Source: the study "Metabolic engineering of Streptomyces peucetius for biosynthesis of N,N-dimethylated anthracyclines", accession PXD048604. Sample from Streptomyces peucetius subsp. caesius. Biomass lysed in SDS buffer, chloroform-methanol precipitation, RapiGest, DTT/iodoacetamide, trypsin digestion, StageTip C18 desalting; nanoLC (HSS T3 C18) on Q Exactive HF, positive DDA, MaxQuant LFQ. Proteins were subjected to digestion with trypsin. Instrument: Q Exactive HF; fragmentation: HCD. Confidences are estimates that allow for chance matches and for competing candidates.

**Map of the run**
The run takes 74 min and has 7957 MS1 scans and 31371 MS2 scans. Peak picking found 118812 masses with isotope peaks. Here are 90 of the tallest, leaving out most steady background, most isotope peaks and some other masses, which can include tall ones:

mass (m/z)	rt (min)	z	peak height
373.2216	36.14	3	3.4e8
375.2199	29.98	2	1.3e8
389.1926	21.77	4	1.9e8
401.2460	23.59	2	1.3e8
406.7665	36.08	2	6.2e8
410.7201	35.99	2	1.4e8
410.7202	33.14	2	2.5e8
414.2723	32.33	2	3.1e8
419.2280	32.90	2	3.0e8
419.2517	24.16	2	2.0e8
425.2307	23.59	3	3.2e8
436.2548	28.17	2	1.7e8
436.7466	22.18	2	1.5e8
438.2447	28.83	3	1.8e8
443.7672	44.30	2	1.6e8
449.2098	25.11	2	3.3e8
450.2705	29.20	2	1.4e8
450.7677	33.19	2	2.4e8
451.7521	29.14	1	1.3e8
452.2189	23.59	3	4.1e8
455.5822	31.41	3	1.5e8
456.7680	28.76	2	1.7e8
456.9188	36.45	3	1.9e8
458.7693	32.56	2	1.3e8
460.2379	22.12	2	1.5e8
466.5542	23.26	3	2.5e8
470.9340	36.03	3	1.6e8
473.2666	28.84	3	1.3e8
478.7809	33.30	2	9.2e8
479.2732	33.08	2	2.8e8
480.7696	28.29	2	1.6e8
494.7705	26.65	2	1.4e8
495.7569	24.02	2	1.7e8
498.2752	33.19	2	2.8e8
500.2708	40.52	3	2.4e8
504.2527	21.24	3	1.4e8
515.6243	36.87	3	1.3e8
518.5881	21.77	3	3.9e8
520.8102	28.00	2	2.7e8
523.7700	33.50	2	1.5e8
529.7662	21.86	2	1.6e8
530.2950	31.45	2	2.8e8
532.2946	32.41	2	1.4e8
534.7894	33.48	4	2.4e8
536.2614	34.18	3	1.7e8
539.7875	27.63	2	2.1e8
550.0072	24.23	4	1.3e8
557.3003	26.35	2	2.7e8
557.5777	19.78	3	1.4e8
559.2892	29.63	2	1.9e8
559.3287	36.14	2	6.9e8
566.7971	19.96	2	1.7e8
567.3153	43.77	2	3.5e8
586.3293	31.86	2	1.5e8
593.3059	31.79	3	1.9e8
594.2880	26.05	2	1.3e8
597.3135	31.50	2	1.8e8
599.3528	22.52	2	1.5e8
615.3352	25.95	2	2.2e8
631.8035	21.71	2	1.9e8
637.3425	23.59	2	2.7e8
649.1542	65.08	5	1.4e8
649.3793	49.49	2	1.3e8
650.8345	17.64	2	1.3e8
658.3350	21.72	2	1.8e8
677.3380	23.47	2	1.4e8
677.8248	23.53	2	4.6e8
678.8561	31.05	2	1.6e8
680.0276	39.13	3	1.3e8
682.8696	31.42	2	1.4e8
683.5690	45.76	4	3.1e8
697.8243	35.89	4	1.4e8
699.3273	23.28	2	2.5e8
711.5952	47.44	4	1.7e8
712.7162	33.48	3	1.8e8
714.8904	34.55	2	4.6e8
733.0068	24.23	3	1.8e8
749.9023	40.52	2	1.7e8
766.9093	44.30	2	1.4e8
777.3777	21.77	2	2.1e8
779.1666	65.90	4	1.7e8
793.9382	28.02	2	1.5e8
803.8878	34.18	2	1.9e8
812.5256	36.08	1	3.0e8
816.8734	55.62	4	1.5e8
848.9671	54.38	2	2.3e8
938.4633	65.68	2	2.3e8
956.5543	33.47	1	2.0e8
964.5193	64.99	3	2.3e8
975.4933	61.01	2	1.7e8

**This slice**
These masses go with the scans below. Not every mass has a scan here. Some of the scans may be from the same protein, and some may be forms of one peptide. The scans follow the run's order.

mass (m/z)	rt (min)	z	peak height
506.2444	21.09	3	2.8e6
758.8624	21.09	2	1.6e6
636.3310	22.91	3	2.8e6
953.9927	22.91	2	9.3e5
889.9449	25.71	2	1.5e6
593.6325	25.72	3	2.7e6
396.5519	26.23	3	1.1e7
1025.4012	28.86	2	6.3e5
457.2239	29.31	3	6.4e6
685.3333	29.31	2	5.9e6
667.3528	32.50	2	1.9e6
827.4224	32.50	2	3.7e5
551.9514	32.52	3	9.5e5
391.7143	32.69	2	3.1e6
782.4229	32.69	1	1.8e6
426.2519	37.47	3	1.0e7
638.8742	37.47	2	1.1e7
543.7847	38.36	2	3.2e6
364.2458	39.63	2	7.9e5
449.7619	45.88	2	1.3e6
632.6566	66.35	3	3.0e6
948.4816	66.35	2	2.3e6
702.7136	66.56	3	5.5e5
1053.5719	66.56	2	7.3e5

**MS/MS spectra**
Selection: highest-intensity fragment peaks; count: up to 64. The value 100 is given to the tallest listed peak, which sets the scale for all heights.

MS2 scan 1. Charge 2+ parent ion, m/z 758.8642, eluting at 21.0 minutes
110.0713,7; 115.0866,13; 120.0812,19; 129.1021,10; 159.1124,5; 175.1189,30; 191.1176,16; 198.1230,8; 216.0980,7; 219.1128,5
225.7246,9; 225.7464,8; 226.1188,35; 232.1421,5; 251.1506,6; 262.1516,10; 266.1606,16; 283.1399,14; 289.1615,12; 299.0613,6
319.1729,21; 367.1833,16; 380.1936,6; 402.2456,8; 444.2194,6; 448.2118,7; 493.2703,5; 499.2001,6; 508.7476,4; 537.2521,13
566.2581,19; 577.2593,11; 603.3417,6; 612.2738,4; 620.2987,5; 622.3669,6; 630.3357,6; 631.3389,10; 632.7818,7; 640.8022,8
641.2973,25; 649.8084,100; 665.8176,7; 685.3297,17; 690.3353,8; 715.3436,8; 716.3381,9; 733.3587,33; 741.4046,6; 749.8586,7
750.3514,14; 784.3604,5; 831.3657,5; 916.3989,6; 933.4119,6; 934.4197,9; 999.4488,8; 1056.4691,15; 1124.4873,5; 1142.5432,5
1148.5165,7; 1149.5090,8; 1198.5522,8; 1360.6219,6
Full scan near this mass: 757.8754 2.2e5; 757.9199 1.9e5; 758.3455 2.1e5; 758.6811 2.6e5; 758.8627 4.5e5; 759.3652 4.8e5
Proposed peptides:
* FAPQGPADERESGR | 99%
Fragment assignments: 120.0812: imm(F), 175.1189: y1, 191.1176: a2, 198.1230: PQ-CO internal, 219.1128: b2, 226.1188: PQ internal, 232.1421: y2, 283.1399: PQG internal, 319.1729: y3, 380.1936: PQGP internal, 444.2194: b4, 448.2118: y4, 508.7476: y9^2+, 537.2521: y10^2+, 566.2581: PQGPAD internal, 640.8022: y12-H2O^2+, 641.2973: y12-NH3^2+, 649.8084: y12^2+, 685.3297: y13^2+, 715.3436: y6-H2O, 716.3381: y6-NH3, 733.3587: y6, 749.8586: precursor-H2O^2+, 750.3514: precursor-NH3^2+, 784.3604: b8, 831.3657: y7-NH3, 999.4488: y9-NH3, 1056.4691: y10-NH3, 1198.5522: b11

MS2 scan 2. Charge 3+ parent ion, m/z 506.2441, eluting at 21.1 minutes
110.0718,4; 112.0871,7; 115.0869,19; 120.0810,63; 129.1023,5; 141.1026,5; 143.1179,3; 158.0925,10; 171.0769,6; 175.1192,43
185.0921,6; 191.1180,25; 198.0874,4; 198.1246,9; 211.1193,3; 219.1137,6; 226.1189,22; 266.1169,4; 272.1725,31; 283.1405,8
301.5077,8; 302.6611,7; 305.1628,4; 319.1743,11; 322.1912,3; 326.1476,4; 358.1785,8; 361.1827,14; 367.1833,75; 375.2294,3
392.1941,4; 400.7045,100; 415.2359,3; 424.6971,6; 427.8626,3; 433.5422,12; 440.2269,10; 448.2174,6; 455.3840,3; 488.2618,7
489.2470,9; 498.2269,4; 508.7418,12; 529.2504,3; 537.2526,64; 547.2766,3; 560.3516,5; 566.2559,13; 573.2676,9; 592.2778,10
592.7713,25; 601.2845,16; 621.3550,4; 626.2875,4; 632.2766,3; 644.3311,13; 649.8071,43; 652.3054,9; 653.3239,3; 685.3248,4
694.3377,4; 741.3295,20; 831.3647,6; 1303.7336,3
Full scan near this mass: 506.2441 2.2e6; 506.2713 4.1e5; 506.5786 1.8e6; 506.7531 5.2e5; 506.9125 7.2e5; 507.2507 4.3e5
Same neutral mass as scan 1, in a different charge state and at about the same time. Shared peaks include that scan's b2, y1, y3, y4, y9^2+, y10^2+, y12^2+ and y13^2+.
Proposed peptides:
* FAPQGPADERESGR | 99%
Fragment assignments: 112.0871: imm(R-NH3), 120.0810: imm(F), 158.0925: y1-NH3, 175.1192: y1, 191.1180: a2, 198.1246: PQ-CO internal, 219.1137: b2, 226.1189: PQ internal, 283.1405: PQG internal, 302.6611: y5^2+, 319.1743: y3, 358.1785: y6-H2O^2+, 367.1833: y6^2+, 424.6971: y7^2+, 433.5422: y12^3+, 448.2174: y4, 508.7418: y9^2+, 537.2526: y10^2+, 566.2559: PQGPAD internal, 592.2778: y11-H2O^2+, 592.7713: y11-NH3^2+, 601.2845: y11^2+, 649.8071: y12^2+, 652.3054: b7-NH3, 685.3248: y13^2+, 831.3647: y7-NH3

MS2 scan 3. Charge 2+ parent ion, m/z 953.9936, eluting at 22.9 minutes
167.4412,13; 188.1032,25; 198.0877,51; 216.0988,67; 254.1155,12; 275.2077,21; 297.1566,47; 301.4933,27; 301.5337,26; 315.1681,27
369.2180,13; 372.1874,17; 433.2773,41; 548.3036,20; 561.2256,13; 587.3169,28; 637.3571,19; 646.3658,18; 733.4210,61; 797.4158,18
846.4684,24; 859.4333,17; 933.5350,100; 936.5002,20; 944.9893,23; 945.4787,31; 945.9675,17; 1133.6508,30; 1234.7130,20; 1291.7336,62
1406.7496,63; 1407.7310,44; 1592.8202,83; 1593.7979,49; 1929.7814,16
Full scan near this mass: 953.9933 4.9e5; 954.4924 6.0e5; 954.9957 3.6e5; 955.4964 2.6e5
Proposed peptides:
* NTSGEN[+0.9840]GTTVVIGKDSAKK | 85%
Fragment assignments: 188.1032: a2, 198.0877: b2-H2O, 216.0988: b2, 275.2077: y2, 433.2773: y4, 548.3036: y5, 733.4210: y7, 944.9893: precursor-H2O^2+, 945.4787: precursor-NH3^2+

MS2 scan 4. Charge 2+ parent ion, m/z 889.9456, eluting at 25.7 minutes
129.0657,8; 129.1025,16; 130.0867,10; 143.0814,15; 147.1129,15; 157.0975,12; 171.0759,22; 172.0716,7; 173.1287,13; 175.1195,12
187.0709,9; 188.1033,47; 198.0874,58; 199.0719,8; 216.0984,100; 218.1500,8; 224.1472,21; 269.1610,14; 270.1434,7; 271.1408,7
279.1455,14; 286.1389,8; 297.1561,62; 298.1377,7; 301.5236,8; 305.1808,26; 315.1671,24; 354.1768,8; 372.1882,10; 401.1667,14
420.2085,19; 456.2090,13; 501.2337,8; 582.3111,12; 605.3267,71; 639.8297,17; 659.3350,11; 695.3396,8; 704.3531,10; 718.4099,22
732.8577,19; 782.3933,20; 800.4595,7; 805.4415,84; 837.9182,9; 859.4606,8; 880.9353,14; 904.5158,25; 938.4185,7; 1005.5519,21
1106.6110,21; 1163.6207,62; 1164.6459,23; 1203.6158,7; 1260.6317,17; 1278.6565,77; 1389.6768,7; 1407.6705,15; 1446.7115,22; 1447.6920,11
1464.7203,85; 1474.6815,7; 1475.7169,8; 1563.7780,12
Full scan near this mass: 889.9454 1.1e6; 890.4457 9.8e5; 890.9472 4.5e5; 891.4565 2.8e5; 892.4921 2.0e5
Against scan 3, this peptide measures about 128.10 Da lighter. Recurring here: that scan's b2. Moved by the same mass: that scan's y2 to 147.1129 (y1 here), y4 to 305.1808 (y3 here), y5 to 420.2085 (y4 here), y7 to 605.3267 (y6 here).
Proposed peptides:
* NTSGEN[+0.9840]GTTVVIGKDSAK | 90%
Fragment assignments: 129.1025: y1-H2O, 130.0867: y1-NH3, 147.1129: y1, 188.1033: a2, 198.0874: b2-H2O, 199.0719: b2-NH3, 216.0984: b2, 218.1500: y2, 305.1808: y3, 420.2085: y4, 605.3267: y6, 718.4099: y7, 782.3933: y16^2+, 800.4595: y8-NH3, 880.9353: precursor-H2O^2+, 1446.7115: a15, 1474.6815: b15, 1563.7780: y16

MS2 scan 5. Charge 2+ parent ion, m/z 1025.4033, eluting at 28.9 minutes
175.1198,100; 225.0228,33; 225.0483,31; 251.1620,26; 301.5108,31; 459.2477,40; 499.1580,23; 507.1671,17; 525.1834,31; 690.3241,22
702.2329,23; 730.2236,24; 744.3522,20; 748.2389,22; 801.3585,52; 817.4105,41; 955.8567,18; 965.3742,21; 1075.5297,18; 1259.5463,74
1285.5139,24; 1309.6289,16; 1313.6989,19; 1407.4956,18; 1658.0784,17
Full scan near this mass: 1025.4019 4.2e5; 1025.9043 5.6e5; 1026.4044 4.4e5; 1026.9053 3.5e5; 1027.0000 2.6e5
Proposed peptides: unidentified

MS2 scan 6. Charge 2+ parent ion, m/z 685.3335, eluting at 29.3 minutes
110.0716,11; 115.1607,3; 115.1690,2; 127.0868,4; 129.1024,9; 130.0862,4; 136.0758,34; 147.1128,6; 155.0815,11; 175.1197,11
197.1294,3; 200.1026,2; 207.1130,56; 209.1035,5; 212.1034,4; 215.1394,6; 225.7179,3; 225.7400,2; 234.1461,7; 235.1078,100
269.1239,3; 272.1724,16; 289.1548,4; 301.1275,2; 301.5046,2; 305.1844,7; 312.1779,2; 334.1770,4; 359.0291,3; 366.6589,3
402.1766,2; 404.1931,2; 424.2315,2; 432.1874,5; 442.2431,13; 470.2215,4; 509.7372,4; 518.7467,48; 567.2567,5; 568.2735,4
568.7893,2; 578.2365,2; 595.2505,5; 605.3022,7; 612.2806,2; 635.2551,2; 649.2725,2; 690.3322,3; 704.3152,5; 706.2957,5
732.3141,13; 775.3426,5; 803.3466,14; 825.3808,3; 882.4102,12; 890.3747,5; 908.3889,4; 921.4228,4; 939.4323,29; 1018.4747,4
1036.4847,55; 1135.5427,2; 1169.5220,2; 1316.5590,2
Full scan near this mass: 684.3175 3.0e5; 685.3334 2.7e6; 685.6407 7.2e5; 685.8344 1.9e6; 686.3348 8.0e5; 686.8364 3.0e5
Proposed peptides:
* YAVPGGGYYHASK | 99%
Fragment assignments: 110.0716: imm(H), 127.0868: PG-CO internal, 129.1024: y1-H2O, 130.0862: y1-NH3, 136.0758: imm(Y), 147.1128: y1, 155.0815: PG internal, 197.1294: VP internal, 207.1130: a2, 209.1035: HA internal, 212.1034: PGG internal, 234.1461: y2, 235.1078: b2, 269.1239: PGGG internal, 301.1275: YH internal, 305.1844: y3, 334.1770: b3, 404.1931: y7-H2O^2+, 424.2315: y4-H2O, 432.1874: PGGGY internal, 442.2431: y4, 470.2215: y9^2+, 509.7372: y10-H2O^2+, 518.7467: y10^2+, 568.2735: y11^2+, 595.2505: PGGGYY internal, 605.3022: y5, 612.2806: b12^2+, 825.3808: y7, 882.4102: y8, 921.4228: y9-H2O, 939.4323: y9, 1018.4747: y10-H2O, 1036.4847: y10, 1135.5427: y11

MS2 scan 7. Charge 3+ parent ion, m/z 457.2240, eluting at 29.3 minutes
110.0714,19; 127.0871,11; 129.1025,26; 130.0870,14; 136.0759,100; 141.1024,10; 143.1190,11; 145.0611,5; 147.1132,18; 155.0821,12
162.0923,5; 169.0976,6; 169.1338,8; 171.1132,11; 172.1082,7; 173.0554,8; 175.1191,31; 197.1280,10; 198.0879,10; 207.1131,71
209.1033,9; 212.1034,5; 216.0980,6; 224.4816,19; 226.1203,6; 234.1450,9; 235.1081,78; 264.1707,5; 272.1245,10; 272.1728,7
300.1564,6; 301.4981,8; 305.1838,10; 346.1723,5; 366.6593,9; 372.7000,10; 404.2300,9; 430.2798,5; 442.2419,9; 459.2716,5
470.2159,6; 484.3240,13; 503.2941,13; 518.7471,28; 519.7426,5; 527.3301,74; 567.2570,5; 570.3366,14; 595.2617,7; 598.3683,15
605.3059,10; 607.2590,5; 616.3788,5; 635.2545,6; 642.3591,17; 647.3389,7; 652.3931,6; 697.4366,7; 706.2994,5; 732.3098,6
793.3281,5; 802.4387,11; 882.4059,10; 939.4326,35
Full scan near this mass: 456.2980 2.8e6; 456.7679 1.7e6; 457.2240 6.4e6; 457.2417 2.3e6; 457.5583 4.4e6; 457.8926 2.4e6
Same neutral mass as scan 6, in a different charge state and at about the same time. Shared peaks include scan 6's y2, y3, y4, y5, y8, y9, y9^2+ and y10^2+.
Proposed peptides:
* YAVPGGGYYHASK | 99%
Fragment assignments: 110.0714: imm(H), 127.0871: PG-CO internal, 129.1025: y1-H2O, 130.0870: y1-NH3, 136.0759: imm(Y), 143.1190: AV-CO internal, 147.1132: y1, 155.0821: PG internal, 169.1338: VP-CO internal, 171.1132: AV internal, 197.1280: VP internal, 207.1131: a2, 209.1033: HA internal, 212.1034: PGG internal, 234.1450: y2, 235.1081: b2, 305.1838: y3, 442.2419: y4, 470.2159: y9^2+, 518.7471: y10^2+, 605.3059: y5, 882.4059: y8, 939.4326: y9
Probable co-eluting peptide: GSAVNPVLR, charge 2, m/z 456.77; its peaks: 145.0611: b2, 175.1191: y1, 216.0980: b3, 484.3240: y4, 598.3683: y5, 697.4366: y6

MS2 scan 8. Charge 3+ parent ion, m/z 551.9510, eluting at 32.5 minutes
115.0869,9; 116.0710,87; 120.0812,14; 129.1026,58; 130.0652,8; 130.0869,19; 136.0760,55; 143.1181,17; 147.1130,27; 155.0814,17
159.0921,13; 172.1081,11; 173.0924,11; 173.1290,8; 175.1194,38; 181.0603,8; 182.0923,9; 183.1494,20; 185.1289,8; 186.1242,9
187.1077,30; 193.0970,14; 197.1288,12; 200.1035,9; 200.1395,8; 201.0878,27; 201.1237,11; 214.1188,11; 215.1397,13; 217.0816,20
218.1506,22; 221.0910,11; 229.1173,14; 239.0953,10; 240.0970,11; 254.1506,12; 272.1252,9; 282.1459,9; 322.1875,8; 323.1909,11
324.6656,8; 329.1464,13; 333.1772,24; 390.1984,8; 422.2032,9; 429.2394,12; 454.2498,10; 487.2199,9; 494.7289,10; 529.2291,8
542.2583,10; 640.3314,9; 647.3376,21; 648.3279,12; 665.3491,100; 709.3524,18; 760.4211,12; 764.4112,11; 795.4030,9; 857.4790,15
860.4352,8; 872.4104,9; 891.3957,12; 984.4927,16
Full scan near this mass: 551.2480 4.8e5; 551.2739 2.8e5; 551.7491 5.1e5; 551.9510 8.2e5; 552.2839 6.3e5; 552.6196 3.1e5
Proposed peptides:
* QAVEELGYVPNHAAR | 90%
Fragment assignments: 136.0760: imm(Y), 172.1081: a2, 175.1194: y1, 182.0923: b2-H2O, 200.1035: b2, 282.1459: b3-NH3, 324.6656: y6-NH3^2+, 333.1772: y6^2+, 454.2498: y4, 648.3279: y6-NH3, 665.3491: y6, 709.3524: b7-H2O, 764.4112: y7, 872.4104: b8-H2O, 984.4927: y9

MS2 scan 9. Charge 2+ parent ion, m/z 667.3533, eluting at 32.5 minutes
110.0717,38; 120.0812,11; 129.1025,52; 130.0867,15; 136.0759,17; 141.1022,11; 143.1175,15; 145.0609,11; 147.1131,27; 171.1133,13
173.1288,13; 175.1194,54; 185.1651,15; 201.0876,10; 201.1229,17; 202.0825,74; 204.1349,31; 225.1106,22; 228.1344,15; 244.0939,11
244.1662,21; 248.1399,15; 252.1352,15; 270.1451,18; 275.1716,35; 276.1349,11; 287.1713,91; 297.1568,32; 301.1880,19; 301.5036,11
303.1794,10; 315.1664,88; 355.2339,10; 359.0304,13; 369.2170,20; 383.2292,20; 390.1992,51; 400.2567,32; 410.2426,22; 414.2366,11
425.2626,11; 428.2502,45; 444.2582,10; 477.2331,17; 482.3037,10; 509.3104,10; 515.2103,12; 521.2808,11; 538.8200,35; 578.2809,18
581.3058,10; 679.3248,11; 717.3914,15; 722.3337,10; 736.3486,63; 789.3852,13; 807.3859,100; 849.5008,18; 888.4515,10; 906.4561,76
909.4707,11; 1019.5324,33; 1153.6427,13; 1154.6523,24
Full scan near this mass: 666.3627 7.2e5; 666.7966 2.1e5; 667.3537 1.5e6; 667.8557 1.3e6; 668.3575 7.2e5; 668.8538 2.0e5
Proposed peptides:
* SGGLLVAGTTSDAGK | 99%
Fragment assignments: 129.1025: y1-H2O, 130.0867: y1-NH3, 143.1175: GL-CO internal, 145.0609: b2, 147.1131: y1, 171.1133: GL internal, 202.0825: b3, 204.1349: y2, 228.1344: GGL internal, 244.0939: DAG internal, 275.1716: y3, 287.1713: a4, 297.1568: b4-H2O, 315.1664: b4, 390.1992: y4, 400.2567: a5, 410.2426: b5-H2O, 428.2502: b5, 477.2331: y5, 509.3104: b6-H2O, 578.2809: y6, 679.3248: y7, 736.3486: y8, 807.3859: y9, 888.4515: y10-H2O, 906.4561: y10, 1019.5324: y11

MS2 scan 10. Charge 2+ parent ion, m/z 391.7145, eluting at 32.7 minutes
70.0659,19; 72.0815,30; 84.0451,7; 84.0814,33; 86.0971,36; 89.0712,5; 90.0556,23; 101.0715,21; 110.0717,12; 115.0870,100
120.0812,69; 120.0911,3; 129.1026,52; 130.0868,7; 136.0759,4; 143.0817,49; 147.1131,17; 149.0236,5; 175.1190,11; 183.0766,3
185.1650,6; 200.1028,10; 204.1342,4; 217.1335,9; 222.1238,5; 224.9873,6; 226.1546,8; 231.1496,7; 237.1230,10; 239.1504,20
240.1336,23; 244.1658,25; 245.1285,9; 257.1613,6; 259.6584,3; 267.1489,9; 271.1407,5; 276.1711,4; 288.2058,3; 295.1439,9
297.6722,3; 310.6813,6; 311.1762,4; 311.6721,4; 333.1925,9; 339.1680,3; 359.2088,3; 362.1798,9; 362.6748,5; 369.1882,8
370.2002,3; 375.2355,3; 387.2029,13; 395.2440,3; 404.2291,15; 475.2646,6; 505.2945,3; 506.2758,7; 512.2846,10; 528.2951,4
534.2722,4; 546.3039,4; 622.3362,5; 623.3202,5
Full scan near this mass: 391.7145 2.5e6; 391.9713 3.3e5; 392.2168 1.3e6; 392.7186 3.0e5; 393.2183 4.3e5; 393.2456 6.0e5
Proposed peptides:
* AAQKFFA | 85%
Fragment assignments: 84.0451: imm(Q-NH3), 84.0814: imm(K-NH3), 90.0556: y1, 101.0715: imm(Q), 115.0870: a2, 120.0812: imm(F), 143.0817: b2, 237.1230: y2, 271.1407: b3, 404.2291: QKF internal, 475.2646: AQKF internal, 512.2846: y4, 528.2951: b5-H2O, 546.3039: b5, 623.3202: y5-NH3

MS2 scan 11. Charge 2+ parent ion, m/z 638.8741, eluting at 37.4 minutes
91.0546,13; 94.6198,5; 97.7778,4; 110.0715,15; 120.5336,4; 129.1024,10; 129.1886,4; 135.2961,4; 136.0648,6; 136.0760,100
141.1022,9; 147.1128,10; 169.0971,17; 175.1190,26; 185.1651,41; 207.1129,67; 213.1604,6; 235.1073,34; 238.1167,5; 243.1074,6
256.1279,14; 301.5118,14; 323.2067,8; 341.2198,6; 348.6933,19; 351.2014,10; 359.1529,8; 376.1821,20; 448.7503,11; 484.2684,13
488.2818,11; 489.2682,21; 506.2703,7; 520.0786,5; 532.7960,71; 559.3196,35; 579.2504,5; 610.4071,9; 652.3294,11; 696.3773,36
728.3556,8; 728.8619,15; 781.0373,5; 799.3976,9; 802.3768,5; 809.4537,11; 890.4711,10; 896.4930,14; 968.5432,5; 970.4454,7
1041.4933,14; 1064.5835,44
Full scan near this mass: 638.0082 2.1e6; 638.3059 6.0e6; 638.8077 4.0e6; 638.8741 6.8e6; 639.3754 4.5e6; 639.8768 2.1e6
Proposed peptides:
* VIPASLHAVVDR | 99%
Fragment assignments: 110.0715: imm(H), 141.1022: PA-CO internal, 169.0971: PA internal, 175.1190: y1, 185.1651: a2, 213.1604: b2, 238.1167: PAS-H2O internal, 256.1279: PAS internal, 348.6933: y6^2+, 448.7503: y8^2+, 484.2684: y9^2+, 488.2818: y4, 506.2703: PASLH internal, 532.7960: y10^2+, 559.3196: y5, 696.3773: y6, 896.4930: y8, 1064.5835: y10
Probable co-eluting peptide: YAAGNFYINDK, charge 2, m/z 638.31; its peaks: 147.1128: y1, 235.1073: b2, 376.1821: y3, 489.2682: y4, 652.3294: y5, 799.3976: y6, 1041.4933: y9

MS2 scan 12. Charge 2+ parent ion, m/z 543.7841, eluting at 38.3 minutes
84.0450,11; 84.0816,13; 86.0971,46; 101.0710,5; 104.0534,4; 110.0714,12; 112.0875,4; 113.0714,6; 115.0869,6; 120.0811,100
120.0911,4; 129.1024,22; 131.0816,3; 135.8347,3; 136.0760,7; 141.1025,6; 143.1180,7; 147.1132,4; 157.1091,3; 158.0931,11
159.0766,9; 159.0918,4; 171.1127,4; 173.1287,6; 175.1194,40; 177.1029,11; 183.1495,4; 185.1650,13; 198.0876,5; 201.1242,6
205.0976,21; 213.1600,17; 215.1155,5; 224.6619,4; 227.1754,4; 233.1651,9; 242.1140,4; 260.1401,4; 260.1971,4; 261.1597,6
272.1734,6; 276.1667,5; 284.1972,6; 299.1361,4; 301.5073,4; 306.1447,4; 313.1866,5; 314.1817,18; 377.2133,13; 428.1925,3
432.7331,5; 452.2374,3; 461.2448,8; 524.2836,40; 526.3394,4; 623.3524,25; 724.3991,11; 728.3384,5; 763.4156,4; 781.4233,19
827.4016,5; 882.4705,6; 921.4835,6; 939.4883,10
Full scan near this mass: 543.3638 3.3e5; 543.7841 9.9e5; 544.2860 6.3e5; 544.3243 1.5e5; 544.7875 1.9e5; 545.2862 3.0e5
Proposed peptides:
* FGTGTVFTTR | 99%
Fragment assignments: 112.0875: imm(R-NH3), 120.0811: imm(F), 131.0816: GT-CO internal, 157.1091: y1-H2O, 158.0931: y1-NH3, 159.0766: GT internal, 173.1287: TV-CO internal, 175.1194: y1, 177.1029: a2, 201.1242: TV internal, 205.0976: b2, 276.1667: y2, 306.1447: b3, 377.2133: y3, 432.7331: y8-H2O^2+, 461.2448: y9-H2O^2+, 524.2836: y4, 623.3524: y5, 724.3991: y6, 763.4156: y7-H2O, 781.4233: y7, 882.4705: y8, 921.4835: y9-H2O, 939.4883: y9

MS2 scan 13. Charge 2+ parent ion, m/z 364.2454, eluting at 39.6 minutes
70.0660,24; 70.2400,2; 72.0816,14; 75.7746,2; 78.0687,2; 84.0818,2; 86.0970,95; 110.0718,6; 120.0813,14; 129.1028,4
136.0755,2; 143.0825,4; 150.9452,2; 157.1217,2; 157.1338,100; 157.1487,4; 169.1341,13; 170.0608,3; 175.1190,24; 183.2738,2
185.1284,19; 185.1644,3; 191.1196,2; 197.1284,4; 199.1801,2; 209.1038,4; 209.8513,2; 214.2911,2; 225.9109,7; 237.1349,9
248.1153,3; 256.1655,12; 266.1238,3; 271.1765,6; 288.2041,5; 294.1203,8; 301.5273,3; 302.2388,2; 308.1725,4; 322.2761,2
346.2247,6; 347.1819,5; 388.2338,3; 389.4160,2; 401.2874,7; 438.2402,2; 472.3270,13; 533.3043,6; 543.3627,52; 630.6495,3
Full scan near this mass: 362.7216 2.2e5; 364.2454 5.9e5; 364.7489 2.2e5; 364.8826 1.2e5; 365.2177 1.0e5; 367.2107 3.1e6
Proposed peptides:
* ALAALIR | 80%
* ALAALLR | 15%
These differ only by I and L, which have the same mass.
Fragment assignments for the first candidate: 86.0970: imm(L/I), 143.0825: AA internal, 157.1338: a2, 175.1190: y1, 185.1284: b2, 256.1655: b3, 271.1765: y2-NH3, 288.2041: y2, 401.2874: y3, 472.3270: y4, 543.3627: y5

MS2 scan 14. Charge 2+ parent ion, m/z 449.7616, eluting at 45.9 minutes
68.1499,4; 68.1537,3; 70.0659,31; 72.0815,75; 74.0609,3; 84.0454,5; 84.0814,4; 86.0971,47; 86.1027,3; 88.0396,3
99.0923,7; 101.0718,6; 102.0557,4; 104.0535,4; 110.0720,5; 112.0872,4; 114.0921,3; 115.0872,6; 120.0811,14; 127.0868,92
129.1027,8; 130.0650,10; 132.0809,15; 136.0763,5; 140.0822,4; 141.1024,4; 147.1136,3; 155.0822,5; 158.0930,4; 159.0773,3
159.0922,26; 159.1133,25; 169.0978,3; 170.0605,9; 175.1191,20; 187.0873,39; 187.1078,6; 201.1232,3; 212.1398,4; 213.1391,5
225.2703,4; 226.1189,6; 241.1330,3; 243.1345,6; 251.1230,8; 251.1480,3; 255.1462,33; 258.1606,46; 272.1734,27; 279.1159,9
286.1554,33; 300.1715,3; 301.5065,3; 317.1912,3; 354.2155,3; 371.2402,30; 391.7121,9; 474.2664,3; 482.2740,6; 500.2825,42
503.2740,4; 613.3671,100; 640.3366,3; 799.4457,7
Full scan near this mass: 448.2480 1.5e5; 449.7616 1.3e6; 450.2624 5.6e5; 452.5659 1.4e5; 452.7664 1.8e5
Proposed peptides:
* VWLEVPR | 99%
Fragment assignments: 70.0659: imm(P), 72.0815: imm(V), 84.0454: imm(E-H2O), 86.0971: imm(L/I), 102.0557: imm(E), 112.0872: imm(R-NH3), 158.0930: y1-NH3, 159.0922: imm(W), 175.1191: y1, 243.1345: LE internal, 255.1462: y2-NH3, 258.1606: a2, 272.1734: y2, 286.1554: b2, 300.1715: WL internal, 354.2155: y3-NH3, 371.2402: y3, 391.7121: y6-NH3^2+, 482.2740: y4-H2O, 500.2825: y4, 613.3671: y5, 799.4457: y6

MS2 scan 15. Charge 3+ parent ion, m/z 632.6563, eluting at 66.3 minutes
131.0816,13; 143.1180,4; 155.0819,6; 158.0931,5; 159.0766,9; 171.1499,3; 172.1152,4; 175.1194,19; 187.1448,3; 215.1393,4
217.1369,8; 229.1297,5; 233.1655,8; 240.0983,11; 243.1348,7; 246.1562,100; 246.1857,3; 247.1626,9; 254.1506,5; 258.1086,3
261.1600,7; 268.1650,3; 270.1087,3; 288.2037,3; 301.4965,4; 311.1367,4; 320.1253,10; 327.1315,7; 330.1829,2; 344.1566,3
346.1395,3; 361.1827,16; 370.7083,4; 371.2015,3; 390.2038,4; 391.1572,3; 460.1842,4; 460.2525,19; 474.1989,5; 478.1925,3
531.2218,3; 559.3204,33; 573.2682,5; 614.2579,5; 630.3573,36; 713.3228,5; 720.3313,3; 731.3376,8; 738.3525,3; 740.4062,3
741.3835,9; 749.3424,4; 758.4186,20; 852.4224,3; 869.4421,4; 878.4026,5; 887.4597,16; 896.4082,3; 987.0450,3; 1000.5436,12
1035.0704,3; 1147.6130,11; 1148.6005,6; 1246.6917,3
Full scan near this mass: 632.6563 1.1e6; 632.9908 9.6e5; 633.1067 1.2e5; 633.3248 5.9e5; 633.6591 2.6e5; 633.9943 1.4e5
Proposed peptides:
* SAFGDATVFLEQAVVDAR | 99%
Fragment assignments: 131.0816: a2, 158.0931: y1-NH3, 159.0766: b2, 175.1194: y1, 215.1393: LE-CO internal, 229.1297: y2-NH3, 233.1655: FL-CO internal, 240.0983: EQ-H2O internal, 243.1348: LE internal, 246.1562: y2, 258.1086: EQ internal, 261.1600: FL internal, 320.1253: FGD internal, 344.1566: y3-NH3, 361.1827: y3, 370.7083: y7-H2O^2+, 371.2015: y7-NH3^2+, 390.2038: FLE internal, 460.1842: b5-H2O, 460.2525: y4, 478.1925: b5, 531.2218: b6-H2O, 559.3204: y5, 630.3573: y6, 731.3376: b8-H2O, 740.4062: y7-H2O, 741.3835: y7-NH3, 749.3424: b8, 758.4186: y7, 869.4421: y16^2+, 878.4026: b9-H2O, 887.4597: y8, 896.4082: b9, 1000.5436: y9, 1147.6130: y10, 1246.6917: y11

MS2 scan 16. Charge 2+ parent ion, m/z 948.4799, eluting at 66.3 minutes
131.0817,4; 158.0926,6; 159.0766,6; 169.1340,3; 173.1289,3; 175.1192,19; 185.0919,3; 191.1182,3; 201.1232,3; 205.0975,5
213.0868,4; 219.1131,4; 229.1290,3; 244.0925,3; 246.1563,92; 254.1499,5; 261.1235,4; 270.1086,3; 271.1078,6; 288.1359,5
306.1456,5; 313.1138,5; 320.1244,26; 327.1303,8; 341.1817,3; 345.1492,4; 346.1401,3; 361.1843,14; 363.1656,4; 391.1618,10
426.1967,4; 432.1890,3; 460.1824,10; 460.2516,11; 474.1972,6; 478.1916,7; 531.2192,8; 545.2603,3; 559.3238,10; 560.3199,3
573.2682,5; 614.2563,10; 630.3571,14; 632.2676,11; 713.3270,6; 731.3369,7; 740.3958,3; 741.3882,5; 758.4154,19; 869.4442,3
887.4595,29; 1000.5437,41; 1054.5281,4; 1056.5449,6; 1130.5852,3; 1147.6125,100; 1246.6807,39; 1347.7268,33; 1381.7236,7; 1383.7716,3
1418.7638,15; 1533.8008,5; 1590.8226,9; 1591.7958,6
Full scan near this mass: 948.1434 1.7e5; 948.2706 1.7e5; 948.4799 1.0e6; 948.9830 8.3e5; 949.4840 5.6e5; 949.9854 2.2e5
The same neutral mass as scan 15, at another charge and at about the same time. Shared peaks include that scan's y5, y6, y7, y8, y9, y10, y11 and y16^2+.
Proposed peptides:
* SAFGDATVFLEQAVVDAR | 99%
Fragment assignments: 131.0817: a2, 158.0926: y1-NH3, 159.0766: b2, 173.1289: TV-CO internal, 175.1192: y1, 191.1182: AF-CO internal, 201.1232: TV internal, 205.0975: FG internal, 219.1131: AF internal, 229.1290: y2-NH3, 244.0925: GDA internal, 246.1563: y2, 288.1359: b3-H2O, 306.1456: b3, 320.1244: FGD internal, 361.1843: y3, 363.1656: b4, 391.1618: AFGD internal, 460.1824: b5-H2O, 460.2516: y4, 478.1916: b5, 531.2192: b6-H2O, 559.3238: y5, 630.3571: y6, 632.2676: b7-H2O, 731.3369: b8-H2O, 741.3882: y7-NH3, 758.4154: y7, 869.4442: y16^2+, 887.4595: y8, 1000.5437: y9, 1130.5852: y10-NH3, 1147.6125: y10, 1246.6807: y11, 1347.7268: y12, 1418.7638: y13, 1533.8008: y14, 1590.8226: y15

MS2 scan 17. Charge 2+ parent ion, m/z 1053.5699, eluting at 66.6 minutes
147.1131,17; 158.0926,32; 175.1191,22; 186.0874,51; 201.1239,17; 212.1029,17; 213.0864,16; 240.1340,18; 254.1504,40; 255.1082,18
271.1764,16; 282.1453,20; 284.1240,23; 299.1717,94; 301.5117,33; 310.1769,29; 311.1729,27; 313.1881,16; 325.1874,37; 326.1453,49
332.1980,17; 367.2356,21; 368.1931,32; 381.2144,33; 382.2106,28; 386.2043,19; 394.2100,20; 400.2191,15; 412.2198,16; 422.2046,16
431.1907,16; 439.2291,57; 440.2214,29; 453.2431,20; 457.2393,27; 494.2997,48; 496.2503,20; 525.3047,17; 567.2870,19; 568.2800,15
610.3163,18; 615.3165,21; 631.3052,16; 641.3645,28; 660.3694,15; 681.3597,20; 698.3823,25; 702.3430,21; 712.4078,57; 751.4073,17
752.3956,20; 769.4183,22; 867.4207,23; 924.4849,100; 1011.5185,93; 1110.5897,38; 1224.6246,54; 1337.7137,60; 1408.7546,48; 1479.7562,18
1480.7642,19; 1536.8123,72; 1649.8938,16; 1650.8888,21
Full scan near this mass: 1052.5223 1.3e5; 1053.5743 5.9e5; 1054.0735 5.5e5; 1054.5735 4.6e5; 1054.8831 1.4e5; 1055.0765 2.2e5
Proposed peptides:
* NALSALGAALNVSPDAFLAYK | 99%
Fragment assignments: 147.1131: y1, 158.0926: a2, 186.0874: b2, 201.1239: LS internal, 213.0864: PD internal, 271.1764: a3, 282.1453: b3-NH3, 284.1240: PDA internal, 299.1717: b3, 310.1769: y2, 313.1881: ALGA internal, 332.1980: AFL internal, 368.1931: b4-H2O, 381.2144: y3, 386.2043: b4, 431.1907: PDAF internal, 439.2291: b5-H2O, 440.2214: b5-NH3, 457.2393: b5, 494.2997: y4, 610.3163: b7-NH3, 615.3165: PDAFLA internal, 641.3645: y5, 681.3597: b8-NH3, 698.3823: b8, 712.4078: y6, 751.4073: b9-H2O, 752.3956: b9-NH3, 769.4183: b9, 924.4849: y8, 1011.5185: y9, 1110.5897: y10, 1224.6246: y11, 1337.7137: y12, 1408.7546: y13, 1536.8123: y15, 1649.8938: y16, 1650.8888: y16 iso1

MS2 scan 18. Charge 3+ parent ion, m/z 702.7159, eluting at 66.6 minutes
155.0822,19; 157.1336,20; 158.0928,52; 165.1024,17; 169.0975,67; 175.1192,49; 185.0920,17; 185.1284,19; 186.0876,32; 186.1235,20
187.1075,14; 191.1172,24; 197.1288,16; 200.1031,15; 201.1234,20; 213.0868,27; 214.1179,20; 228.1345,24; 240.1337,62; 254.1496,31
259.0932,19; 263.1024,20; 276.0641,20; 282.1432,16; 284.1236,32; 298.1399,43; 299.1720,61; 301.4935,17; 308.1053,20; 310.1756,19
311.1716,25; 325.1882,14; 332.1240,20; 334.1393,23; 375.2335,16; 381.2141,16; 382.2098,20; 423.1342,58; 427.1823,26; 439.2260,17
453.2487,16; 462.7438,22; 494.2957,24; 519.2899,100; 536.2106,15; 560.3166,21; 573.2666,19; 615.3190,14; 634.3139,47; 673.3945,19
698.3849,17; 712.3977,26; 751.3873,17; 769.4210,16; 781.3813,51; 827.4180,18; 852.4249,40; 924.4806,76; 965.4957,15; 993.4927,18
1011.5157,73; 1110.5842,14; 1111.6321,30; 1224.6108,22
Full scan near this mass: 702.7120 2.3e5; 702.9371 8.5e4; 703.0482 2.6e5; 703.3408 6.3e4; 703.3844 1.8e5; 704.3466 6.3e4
The same neutral mass as scan 17, at another charge and at about the same time. Shared peaks include scan 17's y2, y3, y4, y6, y8, y9, y10 and y11.
Proposed peptides:
* NALSALGAALNVSPDAFLAYK | 99%
Fragment assignments: 158.0928: a2, 186.0876: b2, 200.1031: GAA internal, 282.1432: b3-NH3, 284.1236: PDA internal, 299.1720: b3, 310.1756: y2, 334.1393: DAF internal, 381.2141: y3, 439.2260: b5-H2O, 462.7438: y8^2+, 494.2957: y4, 698.3849: b8, 712.3977: y6, 769.4210: b9, 827.4180: y7, 924.4806: y8, 993.4927: y9-H2O, 1011.5157: y9, 1110.5842: y10, 1224.6108: y11

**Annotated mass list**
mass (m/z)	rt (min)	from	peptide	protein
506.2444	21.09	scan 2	FAPQGPADERESGR	-
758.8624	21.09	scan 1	FAPQGPADERESGR	-
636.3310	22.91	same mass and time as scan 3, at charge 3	NTSGEN[+0.9840]GTTVVIGKDSAKK	DsbA family protein (A0ABY6I3Q1)
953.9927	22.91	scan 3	NTSGEN[+0.9840]GTTVVIGKDSAKK	DsbA family protein (A0ABY6I3Q1)
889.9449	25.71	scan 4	NTSGEN[+0.9840]GTTVVIGKDSAK	DsbA family protein (A0ABY6I3Q1)
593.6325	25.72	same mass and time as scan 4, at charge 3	NTSGEN[+0.9840]GTTVVIGKDSAK	DsbA family protein (A0ABY6I3Q1)
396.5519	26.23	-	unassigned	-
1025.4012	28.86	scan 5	unassigned	-
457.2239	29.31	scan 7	YAVPGGGYYHASK	-
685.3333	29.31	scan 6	YAVPGGGYYHASK	-
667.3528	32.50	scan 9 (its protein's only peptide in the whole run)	SGGLLVAGTTSDAGK	cobQ (rests on one peptide)
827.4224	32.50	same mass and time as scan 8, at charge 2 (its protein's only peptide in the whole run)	QAVEELGYVPNHAAR	LacI family transcriptional regulator (A0ABY6IHV9) (rests on one peptide)
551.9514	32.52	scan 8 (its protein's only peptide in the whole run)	QAVEELGYVPNHAAR	LacI family transcriptional regulator (A0ABY6IHV9) (rests on one peptide)
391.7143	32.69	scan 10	AAQKFFA	-
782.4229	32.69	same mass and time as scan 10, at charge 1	AAQKFFA	-
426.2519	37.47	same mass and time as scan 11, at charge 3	VIPASLHAVVDR	-
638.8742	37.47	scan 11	VIPASLHAVVDR	-
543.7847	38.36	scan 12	FGTGTVFTTR	-
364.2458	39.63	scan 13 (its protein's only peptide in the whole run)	ALAALIR (I or L uncertain)	Uncharacterized protein (A0ABY6I5V3) (rests on one peptide)
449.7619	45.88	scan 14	VWLEVPR	-
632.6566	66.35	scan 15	SAFGDATVFLEQAVVDAR	-
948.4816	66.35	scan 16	SAFGDATVFLEQAVVDAR	-
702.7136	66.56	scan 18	NALSALGAALNVSPDAFLAYK	DsbA family protein (A0ABY6I3Q1)
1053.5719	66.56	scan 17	NALSALGAALNVSPDAFLAYK	DsbA family protein (A0ABY6I3Q1)

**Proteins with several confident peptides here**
- Scans 3, 4, 17 and 18: 3 peptides of DsbA family protein (OGH68_09010, A0ABY6I3Q1). These scans cover residues 77-95 and 149-169 of its 271 residues.